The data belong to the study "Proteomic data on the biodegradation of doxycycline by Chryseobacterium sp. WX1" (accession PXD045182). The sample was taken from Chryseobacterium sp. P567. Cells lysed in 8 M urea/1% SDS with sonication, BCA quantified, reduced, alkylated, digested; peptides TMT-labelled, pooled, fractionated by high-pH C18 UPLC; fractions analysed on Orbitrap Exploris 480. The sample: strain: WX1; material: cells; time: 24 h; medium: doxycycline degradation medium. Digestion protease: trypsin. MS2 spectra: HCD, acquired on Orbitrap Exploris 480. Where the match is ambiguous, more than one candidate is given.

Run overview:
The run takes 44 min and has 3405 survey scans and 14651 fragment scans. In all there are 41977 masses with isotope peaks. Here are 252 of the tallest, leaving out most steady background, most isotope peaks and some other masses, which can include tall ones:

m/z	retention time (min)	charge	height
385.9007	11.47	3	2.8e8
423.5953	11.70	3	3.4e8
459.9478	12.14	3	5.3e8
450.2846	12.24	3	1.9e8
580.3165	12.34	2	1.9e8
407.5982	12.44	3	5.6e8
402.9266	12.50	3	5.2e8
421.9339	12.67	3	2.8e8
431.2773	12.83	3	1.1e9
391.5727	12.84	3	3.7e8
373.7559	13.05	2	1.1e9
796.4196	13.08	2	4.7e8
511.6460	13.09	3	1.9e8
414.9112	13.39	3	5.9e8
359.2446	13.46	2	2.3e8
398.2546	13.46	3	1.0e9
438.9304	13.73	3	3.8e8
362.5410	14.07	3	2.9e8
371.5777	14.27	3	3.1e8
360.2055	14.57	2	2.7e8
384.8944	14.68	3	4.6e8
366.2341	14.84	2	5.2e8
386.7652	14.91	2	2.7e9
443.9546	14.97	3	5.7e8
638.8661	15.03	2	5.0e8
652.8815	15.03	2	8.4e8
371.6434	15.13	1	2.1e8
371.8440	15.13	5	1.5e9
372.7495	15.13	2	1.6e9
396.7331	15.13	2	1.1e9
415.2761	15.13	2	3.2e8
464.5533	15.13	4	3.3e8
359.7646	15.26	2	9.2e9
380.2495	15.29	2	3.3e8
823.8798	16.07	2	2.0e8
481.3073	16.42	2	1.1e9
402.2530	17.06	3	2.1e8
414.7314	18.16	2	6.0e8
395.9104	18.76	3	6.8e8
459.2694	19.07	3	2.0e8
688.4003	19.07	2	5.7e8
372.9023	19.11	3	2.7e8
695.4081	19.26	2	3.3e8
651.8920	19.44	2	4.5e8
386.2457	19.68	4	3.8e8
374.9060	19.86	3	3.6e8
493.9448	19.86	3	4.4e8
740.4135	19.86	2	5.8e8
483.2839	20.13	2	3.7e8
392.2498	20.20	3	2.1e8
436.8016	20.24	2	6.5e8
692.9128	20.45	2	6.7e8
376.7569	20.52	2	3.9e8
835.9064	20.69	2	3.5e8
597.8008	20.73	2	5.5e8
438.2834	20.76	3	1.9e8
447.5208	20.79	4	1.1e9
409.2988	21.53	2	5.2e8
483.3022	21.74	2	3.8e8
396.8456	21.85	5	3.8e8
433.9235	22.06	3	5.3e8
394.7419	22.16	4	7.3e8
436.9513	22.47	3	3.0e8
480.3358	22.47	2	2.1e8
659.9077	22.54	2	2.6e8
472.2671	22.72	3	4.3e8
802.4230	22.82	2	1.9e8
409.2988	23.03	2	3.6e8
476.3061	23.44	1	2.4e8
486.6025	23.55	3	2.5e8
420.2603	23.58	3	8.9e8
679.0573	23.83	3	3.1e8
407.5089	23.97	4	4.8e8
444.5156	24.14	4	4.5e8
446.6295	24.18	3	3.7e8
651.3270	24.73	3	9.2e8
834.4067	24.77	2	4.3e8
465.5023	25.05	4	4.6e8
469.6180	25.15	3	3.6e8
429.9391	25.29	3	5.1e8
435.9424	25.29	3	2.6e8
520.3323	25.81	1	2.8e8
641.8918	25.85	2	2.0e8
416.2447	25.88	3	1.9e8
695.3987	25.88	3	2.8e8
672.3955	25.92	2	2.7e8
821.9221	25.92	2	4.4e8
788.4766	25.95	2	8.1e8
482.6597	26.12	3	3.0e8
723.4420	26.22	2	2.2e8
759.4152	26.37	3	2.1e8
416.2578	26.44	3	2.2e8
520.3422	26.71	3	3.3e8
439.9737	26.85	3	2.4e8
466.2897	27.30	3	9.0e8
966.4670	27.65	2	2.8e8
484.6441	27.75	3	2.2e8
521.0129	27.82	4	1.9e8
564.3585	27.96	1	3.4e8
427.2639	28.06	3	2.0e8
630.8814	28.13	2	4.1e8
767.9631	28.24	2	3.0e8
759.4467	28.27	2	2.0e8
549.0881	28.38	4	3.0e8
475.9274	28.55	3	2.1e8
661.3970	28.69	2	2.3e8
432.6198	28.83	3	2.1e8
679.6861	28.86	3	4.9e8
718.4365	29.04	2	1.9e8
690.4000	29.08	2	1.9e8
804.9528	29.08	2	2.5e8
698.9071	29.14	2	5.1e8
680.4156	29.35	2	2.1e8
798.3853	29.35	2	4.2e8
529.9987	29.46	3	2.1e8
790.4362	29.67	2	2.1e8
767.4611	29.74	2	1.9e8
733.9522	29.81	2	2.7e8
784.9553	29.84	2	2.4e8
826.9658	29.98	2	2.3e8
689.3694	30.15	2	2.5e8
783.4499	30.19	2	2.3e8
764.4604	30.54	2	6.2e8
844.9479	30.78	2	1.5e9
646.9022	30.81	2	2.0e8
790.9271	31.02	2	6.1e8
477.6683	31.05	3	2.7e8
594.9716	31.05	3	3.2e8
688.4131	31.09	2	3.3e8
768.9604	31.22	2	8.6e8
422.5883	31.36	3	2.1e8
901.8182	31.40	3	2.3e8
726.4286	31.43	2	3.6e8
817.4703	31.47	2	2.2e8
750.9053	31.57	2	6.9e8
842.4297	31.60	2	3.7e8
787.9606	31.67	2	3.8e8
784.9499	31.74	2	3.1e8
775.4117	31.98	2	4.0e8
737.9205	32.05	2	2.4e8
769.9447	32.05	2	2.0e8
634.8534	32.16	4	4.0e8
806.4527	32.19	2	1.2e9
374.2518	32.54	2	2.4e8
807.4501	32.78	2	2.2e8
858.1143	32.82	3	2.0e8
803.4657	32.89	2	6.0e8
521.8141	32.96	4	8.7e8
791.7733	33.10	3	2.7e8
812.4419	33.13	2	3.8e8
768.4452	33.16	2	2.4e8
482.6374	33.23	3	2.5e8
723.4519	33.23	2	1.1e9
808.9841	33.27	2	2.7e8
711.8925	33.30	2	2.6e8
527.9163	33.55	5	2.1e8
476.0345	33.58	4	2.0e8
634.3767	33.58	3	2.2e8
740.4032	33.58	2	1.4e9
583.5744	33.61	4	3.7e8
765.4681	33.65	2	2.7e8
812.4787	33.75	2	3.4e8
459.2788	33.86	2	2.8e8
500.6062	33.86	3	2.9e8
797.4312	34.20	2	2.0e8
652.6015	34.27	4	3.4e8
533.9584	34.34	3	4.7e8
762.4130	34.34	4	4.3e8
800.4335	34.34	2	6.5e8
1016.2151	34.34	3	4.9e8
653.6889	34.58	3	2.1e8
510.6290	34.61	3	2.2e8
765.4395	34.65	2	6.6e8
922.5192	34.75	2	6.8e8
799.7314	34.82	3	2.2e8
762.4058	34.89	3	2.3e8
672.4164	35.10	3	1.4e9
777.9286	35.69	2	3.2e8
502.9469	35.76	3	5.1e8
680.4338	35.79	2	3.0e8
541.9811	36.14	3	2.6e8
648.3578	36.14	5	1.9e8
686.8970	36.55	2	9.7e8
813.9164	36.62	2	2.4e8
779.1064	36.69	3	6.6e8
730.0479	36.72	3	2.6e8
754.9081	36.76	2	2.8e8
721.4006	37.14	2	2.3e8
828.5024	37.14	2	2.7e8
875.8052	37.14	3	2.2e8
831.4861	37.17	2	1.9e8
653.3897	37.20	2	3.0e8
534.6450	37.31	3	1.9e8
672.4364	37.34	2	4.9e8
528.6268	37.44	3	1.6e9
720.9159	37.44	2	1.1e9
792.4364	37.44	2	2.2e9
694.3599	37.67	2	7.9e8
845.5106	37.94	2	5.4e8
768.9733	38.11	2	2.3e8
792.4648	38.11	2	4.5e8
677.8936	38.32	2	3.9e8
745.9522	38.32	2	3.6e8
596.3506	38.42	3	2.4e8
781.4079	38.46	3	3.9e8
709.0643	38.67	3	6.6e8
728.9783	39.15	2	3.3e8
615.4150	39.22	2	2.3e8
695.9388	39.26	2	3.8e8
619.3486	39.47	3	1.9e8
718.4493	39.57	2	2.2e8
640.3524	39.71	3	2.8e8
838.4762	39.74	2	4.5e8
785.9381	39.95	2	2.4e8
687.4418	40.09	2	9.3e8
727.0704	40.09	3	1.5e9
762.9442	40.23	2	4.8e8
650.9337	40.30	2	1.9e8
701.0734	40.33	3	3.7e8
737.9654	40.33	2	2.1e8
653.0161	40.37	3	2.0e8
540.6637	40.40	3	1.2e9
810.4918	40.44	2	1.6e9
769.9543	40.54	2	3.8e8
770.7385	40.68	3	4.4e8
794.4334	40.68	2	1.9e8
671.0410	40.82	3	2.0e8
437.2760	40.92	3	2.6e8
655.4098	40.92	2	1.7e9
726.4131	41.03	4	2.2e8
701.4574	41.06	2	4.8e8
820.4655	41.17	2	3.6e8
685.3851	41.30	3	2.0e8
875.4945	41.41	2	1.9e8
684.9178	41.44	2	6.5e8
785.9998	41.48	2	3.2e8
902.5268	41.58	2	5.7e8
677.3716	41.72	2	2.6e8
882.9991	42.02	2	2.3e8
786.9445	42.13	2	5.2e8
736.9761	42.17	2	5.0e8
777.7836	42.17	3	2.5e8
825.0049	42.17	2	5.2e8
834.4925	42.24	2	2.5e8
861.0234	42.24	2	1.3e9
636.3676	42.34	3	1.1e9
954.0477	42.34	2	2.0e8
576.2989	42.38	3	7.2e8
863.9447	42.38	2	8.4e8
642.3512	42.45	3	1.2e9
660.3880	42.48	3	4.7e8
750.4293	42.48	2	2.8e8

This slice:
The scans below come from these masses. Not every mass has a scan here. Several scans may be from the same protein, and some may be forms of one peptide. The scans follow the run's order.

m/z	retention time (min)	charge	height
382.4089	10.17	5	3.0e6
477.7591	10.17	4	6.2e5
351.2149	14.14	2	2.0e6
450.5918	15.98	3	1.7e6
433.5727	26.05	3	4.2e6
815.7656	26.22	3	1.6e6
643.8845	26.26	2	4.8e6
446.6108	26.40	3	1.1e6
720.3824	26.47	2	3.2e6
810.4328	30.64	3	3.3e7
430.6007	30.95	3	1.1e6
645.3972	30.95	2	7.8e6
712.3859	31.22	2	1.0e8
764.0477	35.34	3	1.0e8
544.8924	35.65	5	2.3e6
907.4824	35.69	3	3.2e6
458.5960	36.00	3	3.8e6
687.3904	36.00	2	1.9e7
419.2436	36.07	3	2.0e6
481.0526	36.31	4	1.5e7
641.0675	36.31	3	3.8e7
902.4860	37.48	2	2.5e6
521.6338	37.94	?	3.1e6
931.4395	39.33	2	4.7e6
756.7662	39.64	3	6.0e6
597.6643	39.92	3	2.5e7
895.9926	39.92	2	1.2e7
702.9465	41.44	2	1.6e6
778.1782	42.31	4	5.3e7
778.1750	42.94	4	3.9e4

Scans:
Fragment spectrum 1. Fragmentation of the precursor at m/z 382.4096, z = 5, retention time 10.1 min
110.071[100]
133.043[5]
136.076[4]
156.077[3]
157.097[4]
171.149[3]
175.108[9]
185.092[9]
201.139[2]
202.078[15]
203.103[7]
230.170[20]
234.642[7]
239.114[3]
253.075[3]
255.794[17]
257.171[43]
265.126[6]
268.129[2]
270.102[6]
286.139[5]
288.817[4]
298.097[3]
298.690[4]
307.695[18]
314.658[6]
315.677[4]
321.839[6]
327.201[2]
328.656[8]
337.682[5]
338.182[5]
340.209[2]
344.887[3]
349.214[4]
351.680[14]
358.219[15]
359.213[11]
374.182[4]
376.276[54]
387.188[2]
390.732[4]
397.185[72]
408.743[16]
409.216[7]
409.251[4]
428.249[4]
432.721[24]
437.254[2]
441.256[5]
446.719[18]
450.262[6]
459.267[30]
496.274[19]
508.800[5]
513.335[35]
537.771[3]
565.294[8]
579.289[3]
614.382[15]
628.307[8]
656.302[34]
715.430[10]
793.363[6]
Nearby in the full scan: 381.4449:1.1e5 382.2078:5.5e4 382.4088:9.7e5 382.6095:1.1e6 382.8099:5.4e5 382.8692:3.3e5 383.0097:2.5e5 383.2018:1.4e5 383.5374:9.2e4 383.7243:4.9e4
Assignment: (+229.16)-EHC(+57.02)HVVTTTTHK(+229.16) (99%)
Source protein: Serine hydroxymethyltransferase (glyA, A0AAD0YTT6, Chryseobacterium indologenes)
Peak labels: [(376.276, "y1"), (513.335, "y2"), (257.171, "y2++"), (614.382, "y3"), (307.695, "y3++"), (715.430, "y4"), (358.219, "y4++"), (408.743, "y5++"), (459.267, "y6++"), (508.800, "y7++"), (359.213, "b1"), (496.274, "b2"), (656.302, "b3"), (328.656, "b3++"), (793.363, "b4"), (397.185, "b4++"), (265.126, "b4+++"), (446.719, "b5++"), (298.690, "y3-H2O++"), (349.214, "y4-H2O++"), (450.262, "y6-H2O++"), (537.771, "b7-H2O++"), (628.307, "a3"), (175.108, "int TT-CO"), (185.092, "int TT-H2O"), (203.103, "int TT"), (239.114, "int TH"), (270.102, "int HC(+57.02)-CO"), (298.097, "int HC(+57.02)"), (437.254, "int HVVT"), (110.071, "Imm-H"), (133.043, "Imm-C(cam)"), (230.170, "whole tag")]

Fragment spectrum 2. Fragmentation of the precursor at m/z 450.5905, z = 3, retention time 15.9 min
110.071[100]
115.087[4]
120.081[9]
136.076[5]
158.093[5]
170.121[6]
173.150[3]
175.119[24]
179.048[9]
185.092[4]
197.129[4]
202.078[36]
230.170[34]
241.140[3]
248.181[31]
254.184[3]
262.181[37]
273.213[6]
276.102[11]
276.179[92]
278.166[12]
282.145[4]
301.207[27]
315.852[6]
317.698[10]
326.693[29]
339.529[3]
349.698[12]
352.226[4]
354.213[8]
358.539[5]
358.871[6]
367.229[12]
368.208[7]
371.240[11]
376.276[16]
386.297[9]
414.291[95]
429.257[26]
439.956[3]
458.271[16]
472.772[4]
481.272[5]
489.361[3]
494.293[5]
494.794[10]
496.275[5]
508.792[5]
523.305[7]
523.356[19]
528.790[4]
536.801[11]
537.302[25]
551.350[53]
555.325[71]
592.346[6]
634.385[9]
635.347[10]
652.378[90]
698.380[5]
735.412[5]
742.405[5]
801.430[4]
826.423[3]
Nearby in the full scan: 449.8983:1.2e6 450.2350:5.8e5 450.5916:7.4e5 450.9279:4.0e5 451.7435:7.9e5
Assignment: (+229.16)-ALHM(+15.99)PPSPVR (99%)
Source protein: Pyridoxal phosphate-dependent aminotransferase (EG352_11195, A0AAD0YW12, Chryseobacterium indologenes)
Peak labels: [(175.119, "y1"), (371.240, "y3"), (458.271, "y4"), (555.325, "y5"), (278.166, "y5++"), (652.378, "y6"), (326.693, "y6++"), (301.207, "b1"), (414.291, "b2"), (551.350, "b3"), (276.179, "b3++"), (698.380, "b4"), (349.698, "b4++"), (158.093, "y1-NH3"), (354.213, "y3-NH3"), (635.347, "y6-NH3"), (735.412, "y7-CH4SO"), (634.385, "b4-CH4SO"), (273.213, "a1"), (386.297, "a2"), (523.356, "a3"), (429.257, "p-CH4SO+++"), (185.092, "int PS"), (197.129, "int PV"), (282.145, "int PPS"), (110.071, "Imm-H"), (230.170, "whole tag")]

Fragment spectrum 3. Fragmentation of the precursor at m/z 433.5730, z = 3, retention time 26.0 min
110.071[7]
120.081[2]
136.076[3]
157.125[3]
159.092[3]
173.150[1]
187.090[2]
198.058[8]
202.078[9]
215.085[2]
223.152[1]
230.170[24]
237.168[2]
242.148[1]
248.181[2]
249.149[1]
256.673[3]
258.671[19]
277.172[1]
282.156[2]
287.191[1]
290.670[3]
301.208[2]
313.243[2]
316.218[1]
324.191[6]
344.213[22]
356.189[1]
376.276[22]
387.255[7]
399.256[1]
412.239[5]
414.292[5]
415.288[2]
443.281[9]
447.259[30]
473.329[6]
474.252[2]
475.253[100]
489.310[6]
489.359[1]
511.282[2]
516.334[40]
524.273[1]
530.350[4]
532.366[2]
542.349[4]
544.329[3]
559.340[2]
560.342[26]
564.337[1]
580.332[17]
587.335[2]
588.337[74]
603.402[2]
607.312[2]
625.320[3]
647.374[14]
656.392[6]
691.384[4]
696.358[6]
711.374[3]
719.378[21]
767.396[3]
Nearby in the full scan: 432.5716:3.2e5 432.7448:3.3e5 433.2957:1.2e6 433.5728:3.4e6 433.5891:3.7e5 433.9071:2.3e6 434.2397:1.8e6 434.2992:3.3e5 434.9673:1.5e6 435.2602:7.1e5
Assignment: (+229.16)-GGMIMM(+15.99)GK(+229.16) (98%)
Source protein: Serine hydroxymethyltransferase (glyA, A0AAD0YTT6, Chryseobacterium indologenes)
Peak labels: [(376.276, "y1"), (580.332, "y3"), (290.670, "y3++"), (711.374, "y4"), (356.189, "y4++"), (287.191, "b1"), (344.213, "b2"), (475.253, "b3"), (588.337, "b4"), (719.378, "b5"), (415.288, "y2-H2O"), (516.334, "y3-CH4SO"), (258.671, "y3-CH4SO++"), (282.156, "y3-NH3++"), (647.374, "y4-CH4SO"), (324.191, "y4-CH4SO++"), (316.218, "a2"), (447.259, "a3"), (560.342, "a4"), (691.384, "a5"), (412.239, "p-CH4SO+++"), (230.170, "whole tag")]

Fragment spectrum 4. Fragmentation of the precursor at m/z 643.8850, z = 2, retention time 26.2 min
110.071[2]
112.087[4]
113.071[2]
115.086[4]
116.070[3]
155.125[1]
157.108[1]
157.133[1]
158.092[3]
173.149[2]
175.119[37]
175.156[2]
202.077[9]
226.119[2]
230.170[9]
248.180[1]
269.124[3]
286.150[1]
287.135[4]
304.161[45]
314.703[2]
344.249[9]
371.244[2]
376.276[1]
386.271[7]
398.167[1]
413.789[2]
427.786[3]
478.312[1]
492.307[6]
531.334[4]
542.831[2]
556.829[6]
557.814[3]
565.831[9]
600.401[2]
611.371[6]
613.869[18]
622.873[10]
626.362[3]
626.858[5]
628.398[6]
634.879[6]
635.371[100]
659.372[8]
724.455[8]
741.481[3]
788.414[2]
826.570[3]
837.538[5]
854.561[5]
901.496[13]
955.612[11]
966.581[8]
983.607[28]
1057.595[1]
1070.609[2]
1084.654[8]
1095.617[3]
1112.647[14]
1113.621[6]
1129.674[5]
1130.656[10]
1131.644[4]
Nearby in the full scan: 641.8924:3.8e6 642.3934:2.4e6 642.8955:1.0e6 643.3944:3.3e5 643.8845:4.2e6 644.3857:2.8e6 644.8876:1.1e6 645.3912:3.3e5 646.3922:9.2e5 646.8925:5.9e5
Assignment: (+229.16)-RLELLEER (99%)
Source protein: Malate synthase (aceB, A0A411DK20, Chryseobacterium indologenes)
Peak labels: [(175.119, "y1"), (304.161, "y2"), (659.372, "y5"), (788.414, "y6"), (901.496, "y7"), (386.271, "b1"), (628.398, "b3"), (741.481, "b4"), (371.244, "b4++"), (854.561, "b5"), (427.786, "b5++"), (983.607, "b6"), (492.307, "b6++"), (1112.647, "b7"), (556.829, "b7++"), (157.108, "y1-H2O"), (158.092, "y1-NH3"), (286.150, "y2-H2O"), (287.135, "y2-NH3"), (611.371, "b3-NH3"), (724.455, "b4-NH3"), (837.538, "b5-NH3"), (966.581, "b6-NH3"), (1095.617, "b7-NH3"), (600.401, "a3"), (826.570, "a5"), (955.612, "a6"), (1084.654, "a7"), (634.879, "p-H2O++"), (635.371, "p-NH3++"), (112.087, "Imm-R-NH3"), (230.170, "whole tag")]

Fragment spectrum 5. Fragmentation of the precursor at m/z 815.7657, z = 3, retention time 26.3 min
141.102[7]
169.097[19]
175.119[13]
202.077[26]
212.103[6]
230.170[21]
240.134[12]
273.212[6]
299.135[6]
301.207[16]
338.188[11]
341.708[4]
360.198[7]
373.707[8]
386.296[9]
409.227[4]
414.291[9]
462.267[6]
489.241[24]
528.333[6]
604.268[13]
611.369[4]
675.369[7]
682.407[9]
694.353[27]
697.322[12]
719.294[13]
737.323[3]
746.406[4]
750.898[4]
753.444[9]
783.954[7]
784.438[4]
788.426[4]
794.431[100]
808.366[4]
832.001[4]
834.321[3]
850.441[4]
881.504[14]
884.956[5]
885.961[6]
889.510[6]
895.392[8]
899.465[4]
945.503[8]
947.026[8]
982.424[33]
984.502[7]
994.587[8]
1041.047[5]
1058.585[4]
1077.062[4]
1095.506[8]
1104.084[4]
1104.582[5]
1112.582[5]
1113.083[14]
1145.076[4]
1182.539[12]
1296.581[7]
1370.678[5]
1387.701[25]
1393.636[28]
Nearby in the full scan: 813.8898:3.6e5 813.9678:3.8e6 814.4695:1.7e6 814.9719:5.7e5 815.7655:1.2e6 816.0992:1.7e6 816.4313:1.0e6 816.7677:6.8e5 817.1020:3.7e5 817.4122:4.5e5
Assignment: (+229.16)-AIGGM(+15.99)AAQIPVK(+229.16)DDDEANR (99%)
Source protein: a variant or close relative of Malate synthase (aceB, A0A411DK20, Chryseobacterium indologenes)
Peak labels: [(175.119, "y1"), (360.198, "y3"), (489.241, "y4"), (604.268, "y5"), (719.294, "y6"), (834.321, "y7"), (1387.701, "y10"), (694.353, "y10++"), (750.898, "y11++"), (850.441, "y13++"), (885.961, "y14++"), (301.207, "b1"), (414.291, "b2"), (528.333, "b4"), (675.369, "b5"), (746.406, "b6"), (945.503, "b8"), (1058.585, "b9"), (1370.678, "y10-NH3"), (611.369, "b5-CH4SO"), (682.407, "b6-CH4SO"), (753.444, "b7-CH4SO"), (881.504, "b8-CH4SO"), (994.587, "b9-CH4SO"), (273.212, "a1"), (386.296, "a2"), (794.431, "p-CH4SO+++"), (784.438, "int PVK(+229.16)DD"), (899.465, "int PVK(+229.16)DDD"), (230.170, "whole tag")]

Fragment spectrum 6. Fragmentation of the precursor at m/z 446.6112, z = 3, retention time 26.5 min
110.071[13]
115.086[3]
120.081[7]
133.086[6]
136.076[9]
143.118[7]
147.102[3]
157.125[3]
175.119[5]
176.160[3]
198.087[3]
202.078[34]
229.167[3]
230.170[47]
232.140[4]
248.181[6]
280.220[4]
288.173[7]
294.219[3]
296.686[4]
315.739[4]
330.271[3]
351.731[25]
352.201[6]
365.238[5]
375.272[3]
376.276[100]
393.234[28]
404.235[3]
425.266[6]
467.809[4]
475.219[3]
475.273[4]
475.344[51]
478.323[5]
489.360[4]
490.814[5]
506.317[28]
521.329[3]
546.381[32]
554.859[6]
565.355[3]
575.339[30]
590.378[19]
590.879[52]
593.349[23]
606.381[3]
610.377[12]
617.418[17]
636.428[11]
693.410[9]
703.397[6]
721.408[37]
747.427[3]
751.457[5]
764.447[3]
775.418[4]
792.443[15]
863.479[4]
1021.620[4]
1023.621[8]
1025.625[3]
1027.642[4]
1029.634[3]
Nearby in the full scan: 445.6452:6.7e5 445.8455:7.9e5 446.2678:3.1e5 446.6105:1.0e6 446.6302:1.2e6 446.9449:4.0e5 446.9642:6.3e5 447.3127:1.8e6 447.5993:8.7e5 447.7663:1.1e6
Assignment: (+229.16)-YLSQAAVK(+229.16) (99%)
Source protein: Mechanosensitive ion channel family protein (EU348_06470, A0A411DKF2, Chryseobacterium indologenes)
Peak labels: [(376.276, "y1"), (475.344, "y2"), (546.381, "y3"), (617.418, "y4"), (393.234, "b1"), (506.317, "b2"), (593.349, "b3"), (721.408, "b4"), (792.443, "b5"), (863.479, "b6"), (575.339, "b3-H2O"), (703.397, "b4-H2O"), (775.418, "b5-NH3"), (365.238, "a1"), (478.323, "a2"), (565.355, "a3"), (693.410, "a4"), (764.447, "a5"), (136.076, "Imm-Y"), (230.170, "whole tag")]

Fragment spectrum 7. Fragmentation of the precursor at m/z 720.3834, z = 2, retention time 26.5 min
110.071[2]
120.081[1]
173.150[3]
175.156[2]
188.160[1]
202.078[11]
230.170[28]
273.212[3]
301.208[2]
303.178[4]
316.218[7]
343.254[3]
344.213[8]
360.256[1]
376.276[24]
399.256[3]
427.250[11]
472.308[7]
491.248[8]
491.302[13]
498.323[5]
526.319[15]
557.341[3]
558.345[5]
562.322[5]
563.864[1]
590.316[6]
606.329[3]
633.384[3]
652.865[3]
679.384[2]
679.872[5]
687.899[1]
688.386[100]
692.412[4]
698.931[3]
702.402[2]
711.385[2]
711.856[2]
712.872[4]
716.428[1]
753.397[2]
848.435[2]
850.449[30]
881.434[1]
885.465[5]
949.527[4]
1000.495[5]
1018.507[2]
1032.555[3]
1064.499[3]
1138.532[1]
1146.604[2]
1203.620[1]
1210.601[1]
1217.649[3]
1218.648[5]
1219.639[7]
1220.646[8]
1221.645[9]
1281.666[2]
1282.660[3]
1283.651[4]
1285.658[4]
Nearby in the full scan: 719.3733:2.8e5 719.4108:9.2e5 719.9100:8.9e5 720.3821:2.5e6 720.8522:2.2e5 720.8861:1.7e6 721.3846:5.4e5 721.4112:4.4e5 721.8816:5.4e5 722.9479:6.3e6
Assignment: (+229.16)-NM(+15.99)VPFDDK(+229.16) (99%)
Source protein: Serine hydroxymethyltransferase (glyA, A0AAD0YTT6, Chryseobacterium indologenes)
Peak labels: [(376.276, "y1"), (491.302, "y2"), (606.329, "y3"), (753.397, "y4"), (850.449, "y5"), (949.527, "y6"), (344.213, "b1"), (491.248, "b2"), (590.316, "b3"), (1064.499, "b7"), (1032.555, "y7-CH4SO"), (427.250, "b2-CH4SO"), (526.319, "b3-CH4SO"), (885.465, "b6-CH4SO"), (1000.495, "b7-CH4SO"), (316.218, "a1"), (562.322, "a3"), (688.386, "p-CH4SO++"), (120.081, "Imm-F"), (230.170, "whole tag")]

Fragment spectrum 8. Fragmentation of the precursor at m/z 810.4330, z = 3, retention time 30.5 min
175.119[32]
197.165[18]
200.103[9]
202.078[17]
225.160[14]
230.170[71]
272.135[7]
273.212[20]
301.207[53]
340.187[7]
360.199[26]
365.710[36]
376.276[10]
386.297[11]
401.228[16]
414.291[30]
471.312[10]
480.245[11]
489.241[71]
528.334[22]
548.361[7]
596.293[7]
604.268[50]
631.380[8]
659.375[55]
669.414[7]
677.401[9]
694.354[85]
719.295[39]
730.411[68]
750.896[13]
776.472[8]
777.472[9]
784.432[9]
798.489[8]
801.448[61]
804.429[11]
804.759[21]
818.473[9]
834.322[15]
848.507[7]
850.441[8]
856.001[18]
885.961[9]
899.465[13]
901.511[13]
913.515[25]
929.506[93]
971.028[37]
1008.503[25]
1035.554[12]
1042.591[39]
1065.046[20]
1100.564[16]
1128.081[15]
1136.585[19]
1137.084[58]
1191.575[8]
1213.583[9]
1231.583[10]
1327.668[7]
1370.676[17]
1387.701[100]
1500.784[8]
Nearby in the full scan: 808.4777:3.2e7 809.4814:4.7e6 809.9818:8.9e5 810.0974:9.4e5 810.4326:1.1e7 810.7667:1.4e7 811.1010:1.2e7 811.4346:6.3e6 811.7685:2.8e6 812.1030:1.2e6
Relative to scan 5, the neutral mass is about 16.00 Da lighter. Recurring here: that scan's y5, y6, y7, y10, y10++, y11++, y13++ and y14++. Shifted by that mass: that scan's b5 to 659.375, b6 to 730.411, b8 to 929.506, b9 to 1042.591.
Assignment: (+229.16)-AIGGMAAQIPVK(+229.16)DDDEANR (99%)
Source protein: a variant or close relative of Malate synthase (aceB, A0A411DK20, Chryseobacterium indologenes)
Peak labels: [(175.119, "y1"), (360.199, "y3"), (489.241, "y4"), (604.268, "y5"), (719.295, "y6"), (834.322, "y7"), (1191.575, "y8"), (596.293, "y8++"), (1387.701, "y10"), (694.354, "y10++"), (1500.784, "y11"), (750.896, "y11++"), (850.441, "y13++"), (885.961, "y14++"), (1008.503, "y17++"), (1065.046, "y18++"), (301.207, "b1"), (414.291, "b2"), (471.312, "b3"), (528.334, "b4"), (659.375, "b5"), (730.411, "b6"), (801.448, "b7"), (929.506, "b8"), (1042.591, "b9"), (798.489, "b12++"), (856.001, "b13++"), (913.515, "b14++"), (971.028, "b15++"), (1035.554, "b16++"), (1128.081, "b18++"), (272.135, "y2-NH3"), (1370.676, "y10-NH3"), (273.212, "a1"), (386.297, "a2"), (631.380, "a5"), (901.511, "a8"), (804.429, "p-H2O+++"), (804.759, "p-NH3+++"), (200.103, "int AQ"), (669.414, "int PVK(+229.16)D"), (899.465, "int PVK(+229.16)DDD"), (230.170, "whole tag")]

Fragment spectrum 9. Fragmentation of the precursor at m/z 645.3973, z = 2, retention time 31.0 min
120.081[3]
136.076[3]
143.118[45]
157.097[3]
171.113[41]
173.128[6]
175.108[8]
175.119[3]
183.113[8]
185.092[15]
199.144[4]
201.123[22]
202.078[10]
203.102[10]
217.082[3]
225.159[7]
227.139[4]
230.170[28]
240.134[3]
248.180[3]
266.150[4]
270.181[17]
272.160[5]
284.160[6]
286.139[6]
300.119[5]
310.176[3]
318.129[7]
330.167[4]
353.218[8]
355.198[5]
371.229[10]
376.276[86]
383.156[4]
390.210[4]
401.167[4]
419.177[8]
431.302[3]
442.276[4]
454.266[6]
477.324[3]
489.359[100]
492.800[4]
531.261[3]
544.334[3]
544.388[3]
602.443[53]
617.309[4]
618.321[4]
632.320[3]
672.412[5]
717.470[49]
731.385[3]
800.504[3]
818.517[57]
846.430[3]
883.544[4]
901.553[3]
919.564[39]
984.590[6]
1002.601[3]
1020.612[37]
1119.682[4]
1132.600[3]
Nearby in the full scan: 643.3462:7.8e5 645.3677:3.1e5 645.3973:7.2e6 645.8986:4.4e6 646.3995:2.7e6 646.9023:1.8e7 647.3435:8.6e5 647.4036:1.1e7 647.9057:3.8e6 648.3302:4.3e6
Assignment: GIVTTTDILK(+229.16) (99%)
Source protein: CBS domain-containing protein (EU348_01205, A0A411DHM5, Chryseobacterium indologenes)
Peak labels: [(376.276, "y1"), (489.359, "y2"), (602.443, "y3"), (717.470, "y4"), (818.517, "y5"), (919.564, "y6"), (1020.612, "y7"), (1119.682, "y8"), (171.113, "b2"), (270.181, "b3"), (371.229, "b4"), (800.504, "y5-H2O"), (901.553, "y6-H2O"), (1002.601, "y7-H2O"), (353.218, "b4-H2O"), (454.266, "b5-H2O"), (143.118, "a2"), (173.128, "int VT-CO"), (175.108, "int TT-CO"), (183.113, "int VT-H2O"), (185.092, "int TT-H2O"), (201.123, "int VT"), (203.102, "int TT"), (217.082, "int TD"), (300.119, "int TTD-H2O"), (318.129, "int TTD"), (330.167, "int TDI"), (419.177, "int TTTD"), (230.170, "whole tag")]

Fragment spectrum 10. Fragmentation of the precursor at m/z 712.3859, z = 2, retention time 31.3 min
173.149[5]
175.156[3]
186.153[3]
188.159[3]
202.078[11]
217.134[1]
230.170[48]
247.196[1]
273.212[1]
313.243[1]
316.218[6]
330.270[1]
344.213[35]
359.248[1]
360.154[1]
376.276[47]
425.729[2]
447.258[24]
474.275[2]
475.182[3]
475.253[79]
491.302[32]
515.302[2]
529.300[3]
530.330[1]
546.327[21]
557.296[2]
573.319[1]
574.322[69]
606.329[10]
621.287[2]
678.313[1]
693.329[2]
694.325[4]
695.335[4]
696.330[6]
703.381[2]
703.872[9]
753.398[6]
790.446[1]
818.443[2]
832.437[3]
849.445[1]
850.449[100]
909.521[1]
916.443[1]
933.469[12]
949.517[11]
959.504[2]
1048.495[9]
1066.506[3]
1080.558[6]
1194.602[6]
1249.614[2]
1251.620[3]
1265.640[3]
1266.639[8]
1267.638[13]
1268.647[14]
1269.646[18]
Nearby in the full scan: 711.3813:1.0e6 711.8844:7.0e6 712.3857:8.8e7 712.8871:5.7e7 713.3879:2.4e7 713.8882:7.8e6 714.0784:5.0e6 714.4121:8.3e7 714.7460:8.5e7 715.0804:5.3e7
Against scan 7, the neutral mass is about 16.00 Da lighter. Shared peaks include that scan's b1, y1, y2, y3, y4, y5 and y6. Moved by the same mass: that scan's b2 to 475.253, b3 to 574.322, b7 to 1048.495.
Assignment: (+229.16)-NMVPFDDK(+229.16) (99%)
Source protein: Serine hydroxymethyltransferase (glyA, A0AAD0YTT6, Chryseobacterium indologenes)
Peak labels: [(376.276, "y1"), (491.302, "y2"), (606.329, "y3"), (753.398, "y4"), (850.449, "y5"), (425.729, "y5++"), (949.517, "y6"), (1080.558, "y7"), (344.213, "b1"), (475.253, "b2"), (574.322, "b3"), (818.443, "b5"), (933.469, "b6"), (1048.495, "b7"), (359.248, "y1-NH3"), (474.275, "y2-NH3"), (832.437, "y5-H2O"), (557.296, "b3-NH3"), (916.443, "b6-NH3"), (316.218, "a1"), (447.258, "a2"), (546.327, "a3"), (790.446, "a5"), (703.381, "p-H2O++"), (703.872, "p-NH3++"), (360.154, "int PFD"), (475.182, "int PFDD"), (230.170, "whole tag")]

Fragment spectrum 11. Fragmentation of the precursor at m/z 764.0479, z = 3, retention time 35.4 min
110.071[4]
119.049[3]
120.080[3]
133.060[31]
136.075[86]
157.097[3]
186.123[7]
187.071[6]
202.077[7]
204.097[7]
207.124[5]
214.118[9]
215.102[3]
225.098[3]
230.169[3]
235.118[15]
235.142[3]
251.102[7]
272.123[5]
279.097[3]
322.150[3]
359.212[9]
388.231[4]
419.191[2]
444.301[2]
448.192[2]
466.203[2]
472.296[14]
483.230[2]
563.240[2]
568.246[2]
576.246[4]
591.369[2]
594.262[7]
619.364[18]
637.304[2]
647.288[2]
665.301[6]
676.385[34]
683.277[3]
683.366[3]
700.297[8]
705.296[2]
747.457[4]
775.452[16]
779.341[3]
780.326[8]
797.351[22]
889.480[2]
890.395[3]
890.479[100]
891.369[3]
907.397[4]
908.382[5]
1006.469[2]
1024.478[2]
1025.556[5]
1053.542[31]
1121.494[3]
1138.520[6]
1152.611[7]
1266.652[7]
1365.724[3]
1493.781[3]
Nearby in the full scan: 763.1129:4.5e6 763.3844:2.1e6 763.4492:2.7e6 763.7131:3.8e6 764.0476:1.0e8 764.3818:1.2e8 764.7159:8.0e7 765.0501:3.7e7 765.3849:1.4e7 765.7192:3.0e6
Assignment: (+229.16)-ELFGVDYVNVQPHSGSQAN (99%)
Source protein: Serine hydroxymethyltransferase (glyA, A0AAD0YTT6, Chryseobacterium indologenes)
Peak labels: [(133.060, "y1"), (204.097, "y2"), (419.191, "y4"), (563.240, "y6"), (700.297, "y7"), (797.351, "y8"), (1024.478, "y10"), (1138.520, "y11"), (359.212, "b1"), (472.296, "b2"), (619.364, "b3"), (676.385, "b4"), (775.452, "b5"), (890.479, "b6"), (1053.542, "b7"), (1152.611, "b8"), (1266.652, "b9"), (1365.724, "b10"), (1493.781, "b11"), (187.071, "y2-NH3"), (683.277, "y7-NH3"), (779.341, "y8-H2O"), (780.326, "y8-NH3"), (907.397, "y9-H2O"), (908.382, "y9-NH3"), (1006.469, "y10-H2O"), (1121.494, "y11-NH3"), (444.301, "a2"), (591.369, "a3"), (747.457, "a5"), (157.097, "int GV"), (186.123, "int VN-CO"), (207.124, "int PH-CO"), (214.118, "int VN"), (215.102, "int VD"), (225.098, "int HS"), (235.118, "int PH"), (251.102, "int DY-CO"), (272.123, "int GVD"), (279.097, "int DY"), (322.150, "int PHS"), (466.203, "int PHSGS"), (594.262, "int PHSGSQ"), (110.071, "Imm-H"), (120.080, "Imm-F"), (136.075, "Imm-Y"), (230.169, "whole tag")]

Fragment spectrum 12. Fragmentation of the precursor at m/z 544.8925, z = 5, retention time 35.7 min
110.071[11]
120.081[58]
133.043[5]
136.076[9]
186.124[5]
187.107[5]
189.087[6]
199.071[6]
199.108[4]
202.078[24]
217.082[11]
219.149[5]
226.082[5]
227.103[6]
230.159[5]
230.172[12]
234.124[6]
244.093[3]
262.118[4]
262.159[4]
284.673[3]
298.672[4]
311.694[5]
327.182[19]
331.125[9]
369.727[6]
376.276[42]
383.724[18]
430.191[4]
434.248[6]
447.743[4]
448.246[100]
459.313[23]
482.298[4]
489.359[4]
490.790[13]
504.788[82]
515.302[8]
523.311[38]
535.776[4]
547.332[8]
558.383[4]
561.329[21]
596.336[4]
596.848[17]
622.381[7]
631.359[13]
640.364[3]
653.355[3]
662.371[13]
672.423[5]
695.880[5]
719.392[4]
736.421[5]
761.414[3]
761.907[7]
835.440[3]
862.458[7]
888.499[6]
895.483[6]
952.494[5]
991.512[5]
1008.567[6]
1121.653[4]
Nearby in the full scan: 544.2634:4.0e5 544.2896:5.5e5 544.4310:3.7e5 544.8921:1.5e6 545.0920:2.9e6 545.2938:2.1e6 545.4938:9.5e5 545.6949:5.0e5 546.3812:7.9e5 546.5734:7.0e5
Assignment: (+229.16)-QTHGLELIASENFVSENVM(+15.99)K(+229.16) (99%)
Source protein: Serine hydroxymethyltransferase (glyA, A0AAD0YTT6, Chryseobacterium indologenes)
Peak labels: [(376.276, "y1"), (523.311, "y2"), (262.159, "y2++"), (622.381, "y3"), (311.694, "y3++"), (736.421, "y4"), (952.494, "y6"), (596.336, "b3"), (298.672, "b3++"), (653.355, "b4"), (327.182, "b4++"), (383.724, "b5++"), (895.483, "b6"), (448.246, "b6++"), (1008.567, "b7"), (504.788, "b7++"), (1121.653, "b8"), (561.329, "b8++"), (596.848, "b9++"), (640.364, "b10++"), (761.907, "b12++"), (835.440, "b13++"), (459.313, "y2-CH4SO"), (230.159, "y2-CH4SO++"), (558.383, "y3-CH4SO"), (672.423, "y4-CH4SO"), (719.392, "y4-NH3"), (888.499, "y6-CH4SO"), (631.359, "b10-H2O++"), (695.880, "b11-H2O++"), (187.107, "int VS"), (189.087, "int SE-CO"), (199.071, "int SE-H2O"), (217.082, "int SE"), (226.082, "int EN-H2O"), (234.124, "int NF-CO"), (244.093, "int EN"), (262.118, "int NF"), (331.125, "int SEN"), (430.191, "int VSEN"), (110.071, "Imm-H"), (120.081, "Imm-F"), (230.172, "whole tag")]

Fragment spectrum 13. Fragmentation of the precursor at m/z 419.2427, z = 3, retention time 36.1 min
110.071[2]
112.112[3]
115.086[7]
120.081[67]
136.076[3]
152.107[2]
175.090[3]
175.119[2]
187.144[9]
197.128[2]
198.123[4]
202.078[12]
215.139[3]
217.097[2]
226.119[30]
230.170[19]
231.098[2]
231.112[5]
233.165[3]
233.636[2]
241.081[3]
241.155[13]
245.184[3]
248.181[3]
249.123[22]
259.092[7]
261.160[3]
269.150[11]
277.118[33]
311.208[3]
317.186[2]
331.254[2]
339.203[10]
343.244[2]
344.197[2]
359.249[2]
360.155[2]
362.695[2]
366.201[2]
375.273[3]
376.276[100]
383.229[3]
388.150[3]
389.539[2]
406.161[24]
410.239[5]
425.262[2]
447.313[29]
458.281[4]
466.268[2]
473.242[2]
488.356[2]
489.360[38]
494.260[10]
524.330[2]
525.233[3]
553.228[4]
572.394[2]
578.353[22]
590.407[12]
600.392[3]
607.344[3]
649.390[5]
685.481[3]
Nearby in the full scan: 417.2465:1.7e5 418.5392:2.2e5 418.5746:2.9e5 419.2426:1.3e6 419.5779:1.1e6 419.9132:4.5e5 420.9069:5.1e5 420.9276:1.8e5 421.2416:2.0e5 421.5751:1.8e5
Assignment: FEEFLTLK(+229.16) (99%)
Source protein: Malate synthase (aceB, A0A411DK20, Chryseobacterium indologenes)
Peak labels: [(376.276, "y1"), (489.360, "y2"), (245.184, "y2++"), (590.407, "y3"), (277.118, "b2"), (406.161, "b3"), (553.228, "b4"), (359.249, "y1-NH3"), (572.394, "y3-H2O"), (685.481, "y4-H2O"), (343.244, "y4-H2O++"), (388.150, "b3-H2O"), (249.123, "a2"), (525.233, "a4"), (187.144, "int LT-CO"), (197.128, "int LT-H2O"), (215.139, "int LT"), (231.098, "int EE-CO"), (233.165, "int FL-CO"), (241.081, "int EE-H2O"), (259.092, "int EE"), (261.160, "int FL"), (120.081, "Imm-F"), (230.170, "whole tag")]

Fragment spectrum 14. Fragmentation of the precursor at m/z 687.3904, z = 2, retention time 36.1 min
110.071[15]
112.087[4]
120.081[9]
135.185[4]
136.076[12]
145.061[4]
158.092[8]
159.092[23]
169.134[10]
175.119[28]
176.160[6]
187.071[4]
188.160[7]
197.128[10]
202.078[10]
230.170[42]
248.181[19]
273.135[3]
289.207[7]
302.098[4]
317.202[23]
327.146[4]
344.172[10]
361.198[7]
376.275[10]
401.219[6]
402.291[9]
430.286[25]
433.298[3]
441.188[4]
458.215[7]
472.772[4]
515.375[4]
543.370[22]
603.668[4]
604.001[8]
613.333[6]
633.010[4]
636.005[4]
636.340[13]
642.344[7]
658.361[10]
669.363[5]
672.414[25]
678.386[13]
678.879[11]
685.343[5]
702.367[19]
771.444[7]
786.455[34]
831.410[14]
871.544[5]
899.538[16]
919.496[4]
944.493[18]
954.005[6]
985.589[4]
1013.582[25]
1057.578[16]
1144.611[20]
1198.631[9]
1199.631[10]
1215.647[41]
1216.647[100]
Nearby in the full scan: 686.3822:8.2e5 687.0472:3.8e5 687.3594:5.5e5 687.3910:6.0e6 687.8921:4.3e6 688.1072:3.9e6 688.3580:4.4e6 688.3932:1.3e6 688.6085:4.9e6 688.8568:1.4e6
Assignment: (+229.16)-SLIENLNWR (99%)
Source protein: NAD(P)H-dependent oxidoreductase (EU348_08940, A0A411DLQ3, Chryseobacterium indologenes)
Peak labels: [(175.119, "y1"), (361.198, "y2"), (702.367, "y5"), (831.410, "y6"), (944.493, "y7"), (1057.578, "y8"), (317.202, "b1"), (430.286, "b2"), (543.370, "b3"), (672.414, "b4"), (786.455, "b5"), (899.538, "b6"), (1013.582, "b7"), (158.092, "y1-NH3"), (344.172, "y2-NH3"), (458.215, "y3-NH3"), (685.343, "y5-NH3"), (289.207, "a1"), (402.291, "a2"), (515.375, "a3"), (871.544, "a6"), (985.589, "a7"), (678.386, "p-H2O++"), (678.879, "p-NH3++"), (112.087, "Imm-R-NH3"), (159.092, "Imm-W"), (230.170, "whole tag")]

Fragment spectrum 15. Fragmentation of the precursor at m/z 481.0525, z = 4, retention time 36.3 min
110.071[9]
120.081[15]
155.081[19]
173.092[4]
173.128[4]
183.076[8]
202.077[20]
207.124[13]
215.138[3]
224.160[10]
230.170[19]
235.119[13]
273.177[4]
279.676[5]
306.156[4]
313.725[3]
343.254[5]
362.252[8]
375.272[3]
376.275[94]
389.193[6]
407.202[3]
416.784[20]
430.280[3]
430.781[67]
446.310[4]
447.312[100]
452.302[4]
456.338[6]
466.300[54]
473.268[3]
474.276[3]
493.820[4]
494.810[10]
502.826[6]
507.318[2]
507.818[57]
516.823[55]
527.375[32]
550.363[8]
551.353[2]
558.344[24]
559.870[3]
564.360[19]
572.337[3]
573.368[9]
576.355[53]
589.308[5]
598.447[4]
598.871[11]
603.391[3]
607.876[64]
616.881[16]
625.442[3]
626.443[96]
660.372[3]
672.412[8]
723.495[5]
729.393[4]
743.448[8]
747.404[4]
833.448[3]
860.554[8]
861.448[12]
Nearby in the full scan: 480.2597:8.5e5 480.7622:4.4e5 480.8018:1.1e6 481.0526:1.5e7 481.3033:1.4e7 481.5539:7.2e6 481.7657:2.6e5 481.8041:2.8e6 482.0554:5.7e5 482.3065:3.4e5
Assignment: (+229.16)-LLAVPHATLSIEAK(+229.16) (99%)
Source protein: TraR/DksA family transcriptional regulator (EG352_13465, A0A1Z3W5J0, Chryseobacterium indologenes)
Peak labels: [(376.275, "y1"), (447.312, "y2"), (224.160, "y2++"), (576.355, "y3"), (343.254, "b1"), (456.338, "b2"), (527.375, "b3"), (626.443, "b4"), (723.495, "b5"), (860.554, "b6"), (430.781, "b6++"), (466.300, "b7++"), (516.823, "b8++"), (573.368, "b9++"), (616.881, "b10++"), (558.344, "y3-H2O"), (279.676, "y3-H2O++"), (672.412, "y4-NH3"), (507.818, "b8-H2O++"), (564.360, "b9-H2O++"), (607.876, "b10-H2O++"), (598.447, "a4"), (155.081, "int AT-H2O"), (173.092, "int AT"), (207.124, "int PH-CO"), (215.138, "int TL"), (235.119, "int PH"), (306.156, "int PHA"), (407.202, "int PHAT"), (110.071, "Imm-H"), (230.170, "whole tag")]

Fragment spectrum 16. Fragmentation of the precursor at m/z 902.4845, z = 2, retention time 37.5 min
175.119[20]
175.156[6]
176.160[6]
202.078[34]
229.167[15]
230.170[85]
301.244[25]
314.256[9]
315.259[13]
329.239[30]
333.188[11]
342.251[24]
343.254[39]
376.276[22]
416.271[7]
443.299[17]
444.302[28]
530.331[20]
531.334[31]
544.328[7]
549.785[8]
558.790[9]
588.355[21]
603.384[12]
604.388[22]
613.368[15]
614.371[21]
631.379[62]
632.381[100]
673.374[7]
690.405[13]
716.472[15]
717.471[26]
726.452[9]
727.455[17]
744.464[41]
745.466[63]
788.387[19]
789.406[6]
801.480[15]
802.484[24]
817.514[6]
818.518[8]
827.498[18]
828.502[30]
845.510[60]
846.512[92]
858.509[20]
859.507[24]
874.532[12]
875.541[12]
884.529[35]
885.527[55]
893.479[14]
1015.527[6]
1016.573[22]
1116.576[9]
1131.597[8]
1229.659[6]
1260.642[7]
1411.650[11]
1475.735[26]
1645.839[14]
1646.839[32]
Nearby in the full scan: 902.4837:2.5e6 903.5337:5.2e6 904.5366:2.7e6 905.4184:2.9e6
Assignment: (+229.16)-VSQEDLNTILESAR (90%)
Source protein: NAD(P)H-dependent oxidoreductase (EU348_08940, A0A411DLQ3, Chryseobacterium indologenes)
Peak labels: [(175.119, "y1"), (333.188, "y3"), (1016.573, "y9"), (1131.597, "y10"), (1260.642, "y11"), (1475.735, "y13"), (329.239, "b1"), (416.271, "b2"), (544.328, "b3"), (673.374, "b4"), (1015.527, "b7"), (1116.576, "b8"), (1229.659, "b9"), (301.244, "a1"), (893.479, "p-H2O++"), (230.170, "whole tag")]

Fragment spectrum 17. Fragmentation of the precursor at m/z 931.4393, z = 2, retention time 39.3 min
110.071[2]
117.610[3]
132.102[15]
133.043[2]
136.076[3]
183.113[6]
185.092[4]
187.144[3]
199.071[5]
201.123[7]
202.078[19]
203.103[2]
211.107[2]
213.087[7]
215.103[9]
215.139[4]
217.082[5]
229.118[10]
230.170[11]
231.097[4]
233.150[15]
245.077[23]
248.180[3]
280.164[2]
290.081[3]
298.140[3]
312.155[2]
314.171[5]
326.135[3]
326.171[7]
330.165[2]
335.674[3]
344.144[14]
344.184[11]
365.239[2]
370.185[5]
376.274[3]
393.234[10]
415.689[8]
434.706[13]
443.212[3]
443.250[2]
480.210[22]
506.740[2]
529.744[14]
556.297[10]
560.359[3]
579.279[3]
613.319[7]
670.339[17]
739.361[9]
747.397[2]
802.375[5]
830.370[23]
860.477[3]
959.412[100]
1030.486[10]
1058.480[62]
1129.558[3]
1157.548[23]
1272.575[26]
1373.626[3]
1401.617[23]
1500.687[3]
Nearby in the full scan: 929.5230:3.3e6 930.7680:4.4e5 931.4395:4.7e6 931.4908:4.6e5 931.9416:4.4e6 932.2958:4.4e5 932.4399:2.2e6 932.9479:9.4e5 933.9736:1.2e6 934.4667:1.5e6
Assignment: (+229.16)-YYGGC(+57.02)EVVDEVETL (99%)
Source protein: Serine hydroxymethyltransferase (glyA, A0AAD0YTT6, Chryseobacterium indologenes)
Peak labels: [(132.102, "y1"), (233.150, "y2"), (393.234, "b1"), (556.297, "b2"), (613.319, "b3"), (670.339, "b4"), (830.370, "b5"), (959.412, "b6"), (1058.480, "b7"), (1157.548, "b8"), (1272.575, "b9"), (1401.617, "b10"), (1500.687, "b11"), (215.139, "y2-H2O"), (344.184, "y3-H2O"), (443.250, "y4-H2O"), (365.239, "a1"), (802.375, "a5"), (1030.486, "a7"), (1129.558, "a8"), (1373.626, "a10"), (201.123, "int EV-CO"), (203.103, "int ET-CO"), (211.107, "int EV-H2O"), (213.087, "int ET-H2O"), (215.103, "int VD"), (217.082, "int DE-CO"), (229.118, "int EV"), (231.097, "int ET"), (245.077, "int DE"), (290.081, "int C(+57.02)E"), (312.155, "int VET-H2O"), (314.171, "int VVD"), (326.135, "int VDE-H2O"), (330.165, "int VET"), (344.144, "int VDE"), (443.212, "int EVVD"), (133.043, "Imm-C(cam)"), (136.076, "Imm-Y"), (230.170, "whole tag")]

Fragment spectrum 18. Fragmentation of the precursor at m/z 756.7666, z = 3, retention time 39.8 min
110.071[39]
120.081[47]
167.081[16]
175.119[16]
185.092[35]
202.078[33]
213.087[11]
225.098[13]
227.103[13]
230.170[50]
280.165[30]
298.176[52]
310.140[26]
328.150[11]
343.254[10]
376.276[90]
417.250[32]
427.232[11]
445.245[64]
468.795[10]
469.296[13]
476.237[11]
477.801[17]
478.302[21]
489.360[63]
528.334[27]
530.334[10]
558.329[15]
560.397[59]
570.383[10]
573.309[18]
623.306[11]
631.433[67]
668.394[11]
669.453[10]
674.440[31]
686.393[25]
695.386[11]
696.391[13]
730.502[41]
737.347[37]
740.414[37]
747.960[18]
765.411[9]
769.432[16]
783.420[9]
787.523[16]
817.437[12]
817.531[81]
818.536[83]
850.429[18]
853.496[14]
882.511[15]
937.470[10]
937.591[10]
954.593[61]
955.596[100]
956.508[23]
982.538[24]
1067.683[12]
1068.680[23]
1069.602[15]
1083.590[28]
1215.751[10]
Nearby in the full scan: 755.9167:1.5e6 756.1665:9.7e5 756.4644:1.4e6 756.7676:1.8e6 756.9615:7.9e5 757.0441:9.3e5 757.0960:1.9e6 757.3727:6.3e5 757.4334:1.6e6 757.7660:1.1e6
Assignment: (+229.16)-IGQPDIETPETALNALK(+229.16) (99%)
Source protein: Pyridoxal phosphate-dependent aminotransferase (EG352_11195, A0AAD0YW12, Chryseobacterium indologenes)
Peak labels: [(376.276, "y1"), (489.360, "y2"), (560.397, "y3"), (674.440, "y4"), (787.523, "y5"), (343.254, "b1"), (528.334, "b3"), (740.414, "b5"), (853.496, "b6"), (982.538, "b7"), (1083.590, "b8"), (310.140, "int ETP-H2O"), (328.150, "int ETP"), (230.170, "whole tag")]

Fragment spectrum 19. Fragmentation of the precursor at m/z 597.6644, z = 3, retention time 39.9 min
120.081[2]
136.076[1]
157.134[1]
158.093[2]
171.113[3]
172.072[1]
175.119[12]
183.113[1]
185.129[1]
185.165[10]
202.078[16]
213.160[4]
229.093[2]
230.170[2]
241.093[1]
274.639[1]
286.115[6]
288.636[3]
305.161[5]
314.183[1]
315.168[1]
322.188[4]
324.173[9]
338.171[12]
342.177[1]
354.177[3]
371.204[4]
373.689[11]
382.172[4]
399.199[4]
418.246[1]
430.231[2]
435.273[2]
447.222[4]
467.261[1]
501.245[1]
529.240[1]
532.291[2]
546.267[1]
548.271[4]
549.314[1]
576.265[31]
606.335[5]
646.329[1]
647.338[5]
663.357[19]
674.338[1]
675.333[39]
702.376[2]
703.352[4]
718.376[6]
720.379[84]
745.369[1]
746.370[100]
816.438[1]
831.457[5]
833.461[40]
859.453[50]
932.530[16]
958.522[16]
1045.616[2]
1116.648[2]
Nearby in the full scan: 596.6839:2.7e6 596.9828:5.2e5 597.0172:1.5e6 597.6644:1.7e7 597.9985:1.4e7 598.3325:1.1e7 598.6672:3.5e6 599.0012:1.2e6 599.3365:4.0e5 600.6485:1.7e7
Assignment: (+229.16)-GC(+57.02)EVAIVIGGGNIFR (99%)
Source protein: Uridylate kinase (pyrH, A0A411DTJ0, Chryseobacterium indologenes)
Peak labels: [(175.119, "y1"), (322.188, "y2"), (435.273, "y3"), (549.314, "y4"), (606.335, "y5"), (663.357, "y6"), (720.379, "y7"), (833.461, "y8"), (932.530, "y9"), (1045.616, "y10"), (1116.648, "y11"), (447.222, "b2"), (576.265, "b3"), (675.333, "b4"), (746.370, "b5"), (859.453, "b6"), (958.522, "b7"), (158.093, "y1-NH3"), (305.161, "y2-NH3"), (418.246, "y3-NH3"), (532.291, "y4-NH3"), (646.329, "y6-NH3"), (703.352, "y7-NH3"), (816.438, "y8-NH3"), (548.271, "a3"), (647.338, "a4"), (718.376, "a5"), (831.457, "a6"), (157.134, "int AI-CO"), (171.113, "int VA"), (172.072, "int GN"), (185.129, "int AI"), (185.165, "int IV-CO"), (213.160, "int IV"), (229.093, "int GGN"), (286.115, "int GGGN"), (342.177, "int GGNI"), (120.081, "Imm-F"), (230.170, "whole tag")]

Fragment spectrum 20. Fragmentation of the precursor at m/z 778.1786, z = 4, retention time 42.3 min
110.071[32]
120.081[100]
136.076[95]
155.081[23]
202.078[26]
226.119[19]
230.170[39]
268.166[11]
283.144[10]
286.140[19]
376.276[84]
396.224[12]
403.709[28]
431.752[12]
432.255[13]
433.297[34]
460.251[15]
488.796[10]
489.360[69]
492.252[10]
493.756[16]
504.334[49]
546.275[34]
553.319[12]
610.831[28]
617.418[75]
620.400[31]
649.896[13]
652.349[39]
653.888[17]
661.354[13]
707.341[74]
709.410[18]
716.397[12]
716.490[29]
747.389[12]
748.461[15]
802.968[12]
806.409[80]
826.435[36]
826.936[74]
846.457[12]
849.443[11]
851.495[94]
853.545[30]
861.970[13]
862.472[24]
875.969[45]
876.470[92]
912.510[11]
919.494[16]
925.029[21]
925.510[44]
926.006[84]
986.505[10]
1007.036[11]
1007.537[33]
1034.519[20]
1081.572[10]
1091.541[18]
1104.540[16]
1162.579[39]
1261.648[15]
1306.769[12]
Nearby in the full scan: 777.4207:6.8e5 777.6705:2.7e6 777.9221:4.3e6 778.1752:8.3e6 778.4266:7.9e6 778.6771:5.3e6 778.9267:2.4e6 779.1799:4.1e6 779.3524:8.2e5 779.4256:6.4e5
Assignment: (+229.16)-MMSQVLDGAVFPGIQGGPLEHVIAGK(+229.16) (99%)
Source protein: Serine hydroxymethyltransferase (glyA, A0AAD0YTT6, Chryseobacterium indologenes)
Peak labels: [(376.276, "y1"), (433.297, "y2"), (504.334, "y3"), (617.418, "y4"), (716.490, "y5"), (853.545, "y6"), (1306.769, "y11"), (653.888, "y11++"), (802.968, "y14++"), (851.495, "y15++"), (925.029, "y16++"), (492.252, "b2"), (707.341, "b4"), (806.409, "b5"), (919.494, "b6"), (1034.519, "b7"), (1091.541, "b8"), (1162.579, "b9"), (1261.648, "b10"), (709.410, "y12-NH3++"), (155.081, "int PG"), (268.166, "int PGI"), (286.140, "int LDG"), (396.224, "int PGIQ"), (110.071, "Imm-H"), (120.081, "Imm-F"), (230.170, "whole tag")]

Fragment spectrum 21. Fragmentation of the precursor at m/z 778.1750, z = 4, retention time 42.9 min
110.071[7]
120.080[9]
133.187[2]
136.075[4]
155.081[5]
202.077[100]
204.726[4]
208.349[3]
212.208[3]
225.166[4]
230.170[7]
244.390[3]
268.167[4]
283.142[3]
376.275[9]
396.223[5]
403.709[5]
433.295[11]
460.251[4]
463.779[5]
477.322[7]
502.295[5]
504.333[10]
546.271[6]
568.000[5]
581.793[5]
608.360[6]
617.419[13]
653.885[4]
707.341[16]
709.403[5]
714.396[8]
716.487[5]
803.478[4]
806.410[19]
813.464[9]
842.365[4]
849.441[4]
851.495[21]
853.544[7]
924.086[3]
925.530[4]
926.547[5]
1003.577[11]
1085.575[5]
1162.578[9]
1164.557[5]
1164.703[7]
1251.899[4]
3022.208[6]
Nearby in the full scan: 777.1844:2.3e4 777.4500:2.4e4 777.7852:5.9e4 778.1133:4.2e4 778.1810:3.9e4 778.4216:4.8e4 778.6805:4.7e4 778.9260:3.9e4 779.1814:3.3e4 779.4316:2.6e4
Same precursor as scan 20. Recurring here: scan 20's y1, y2, y3, y4, y5, y6, y11++ and y15++.
Assignment: (+229.16)-MMSQVLDGAVFPGIQGGPLEHVIAGK(+229.16) (90%)
Source protein: Serine hydroxymethyltransferase (glyA, A0AAD0YTT6, Chryseobacterium indologenes)
Peak labels: [(376.275, "y1"), (433.295, "y2"), (504.333, "y3"), (617.419, "y4"), (716.487, "y5"), (853.544, "y6"), (653.885, "y11++"), (851.495, "y15++"), (568.000, "y15+++"), (707.341, "b4"), (806.410, "b5"), (1162.578, "b9"), (709.403, "y12-NH3++"), (268.167, "int PGI"), (396.223, "int PGIQ"), (110.071, "Imm-H"), (120.080, "Imm-F"), (230.170, "whole tag")]

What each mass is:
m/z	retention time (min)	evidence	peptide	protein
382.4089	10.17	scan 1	(+229.16)-EHC(+57.02)HVVTTTTHK(+229.16)	glyA
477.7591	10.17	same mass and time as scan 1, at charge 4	(+229.16)-EHC(+57.02)HVVTTTTHK(+229.16)	glyA
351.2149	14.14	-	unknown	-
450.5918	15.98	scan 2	(+229.16)-ALHM(+15.99)PPSPVR	Pyridoxal phosphate-dependent aminotransferase (A0AAD0YW12)
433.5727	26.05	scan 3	(+229.16)-GGMIMM(+15.99)GK(+229.16)	glyA
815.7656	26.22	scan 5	(+229.16)-AIGGM(+15.99)AAQIPVK(+229.16)DDDEANR	a variant or close relative of aceB
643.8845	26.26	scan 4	(+229.16)-RLELLEER	aceB
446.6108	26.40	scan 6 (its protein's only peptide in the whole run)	(+229.16)-YLSQAAVK(+229.16)	Mechanosensitive ion channel family protein (A0A411DKF2) (rests on one peptide)
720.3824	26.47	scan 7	(+229.16)-NM(+15.99)VPFDDK(+229.16)	glyA
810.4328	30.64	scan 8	(+229.16)-AIGGMAAQIPVK(+229.16)DDDEANR	a variant or close relative of aceB
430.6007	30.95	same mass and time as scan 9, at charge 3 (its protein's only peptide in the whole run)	GIVTTTDILK(+229.16)	CBS domain-containing protein (A0A411DHM5) (rests on one peptide)
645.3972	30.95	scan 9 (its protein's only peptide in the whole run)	GIVTTTDILK(+229.16)	CBS domain-containing protein (A0A411DHM5) (rests on one peptide)
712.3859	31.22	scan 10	(+229.16)-NMVPFDDK(+229.16)	glyA
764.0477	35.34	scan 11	(+229.16)-ELFGVDYVNVQPHSGSQAN	glyA
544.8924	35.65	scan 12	(+229.16)-QTHGLELIASENFVSENVM(+15.99)K(+229.16)	glyA
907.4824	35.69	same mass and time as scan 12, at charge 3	(+229.16)-QTHGLELIASENFVSENVM(+15.99)K(+229.16)	glyA
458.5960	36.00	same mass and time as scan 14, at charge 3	(+229.16)-SLIENLNWR	NAD(P)H-dependent oxidoreductase (A0A411DLQ3)
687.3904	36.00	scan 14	(+229.16)-SLIENLNWR	NAD(P)H-dependent oxidoreductase (A0A411DLQ3)
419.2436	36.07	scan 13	FEEFLTLK(+229.16)	aceB
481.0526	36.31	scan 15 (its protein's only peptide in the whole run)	(+229.16)-LLAVPHATLSIEAK(+229.16)	TraR/DksA family transcriptional regulator (A0A1Z3W5J0) (rests on one peptide)
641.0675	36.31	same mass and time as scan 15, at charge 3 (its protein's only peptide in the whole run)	(+229.16)-LLAVPHATLSIEAK(+229.16)	TraR/DksA family transcriptional regulator (A0A1Z3W5J0) (rests on one peptide)
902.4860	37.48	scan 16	(+229.16)-VSQEDLNTILESAR	NAD(P)H-dependent oxidoreductase (A0A411DLQ3)
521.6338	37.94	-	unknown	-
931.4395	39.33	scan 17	(+229.16)-YYGGC(+57.02)EVVDEVETL	glyA
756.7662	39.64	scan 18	(+229.16)-IGQPDIETPETALNALK(+229.16)	Pyridoxal phosphate-dependent aminotransferase (A0AAD0YW12)
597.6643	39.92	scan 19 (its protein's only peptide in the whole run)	(+229.16)-GC(+57.02)EVAIVIGGGNIFR	pyrH (rests on one peptide)
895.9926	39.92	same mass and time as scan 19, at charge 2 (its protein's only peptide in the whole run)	(+229.16)-GC(+57.02)EVAIVIGGGNIFR	pyrH (rests on one peptide)
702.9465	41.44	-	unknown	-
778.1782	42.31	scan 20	(+229.16)-MMSQVLDGAVFPGIQGGPLEHVIAGK(+229.16)	glyA
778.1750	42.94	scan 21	(+229.16)-MMSQVLDGAVFPGIQGGPLEHVIAGK(+229.16)	glyA

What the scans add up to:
- Scans 1, 3, 7, 10, 11, 12, 17, 20 and 21: 7 peptides of Serine hydroxymethyltransferase (glyA, A0AAD0YTT6, Chryseobacterium indologenes). These scans cover residues 15-34, 53-66, 73-91, 208-219, 226-233, 250-275 and 350-357 of its 421 residues.
- Scans 2 and 18: 2 peptides of Pyridoxal phosphate-dependent aminotransferase (EG352_11195, A0AAD0YW12, Chryseobacterium indologenes). These scans cover residues 8-17 and 38-54 of its 401 residues.
- Scans 4, 5, 8 and 13: 3 peptides of Malate synthase (aceB, A0A411DK20, Chryseobacterium indologenes) or of its close relatives.
- Scans 14 and 16: 2 peptides of NAD(P)H-dependent oxidoreductase (EU348_08940, A0A411DLQ3, Chryseobacterium indologenes). These scans cover residues 2-10 and 22-35 of its 210 residues.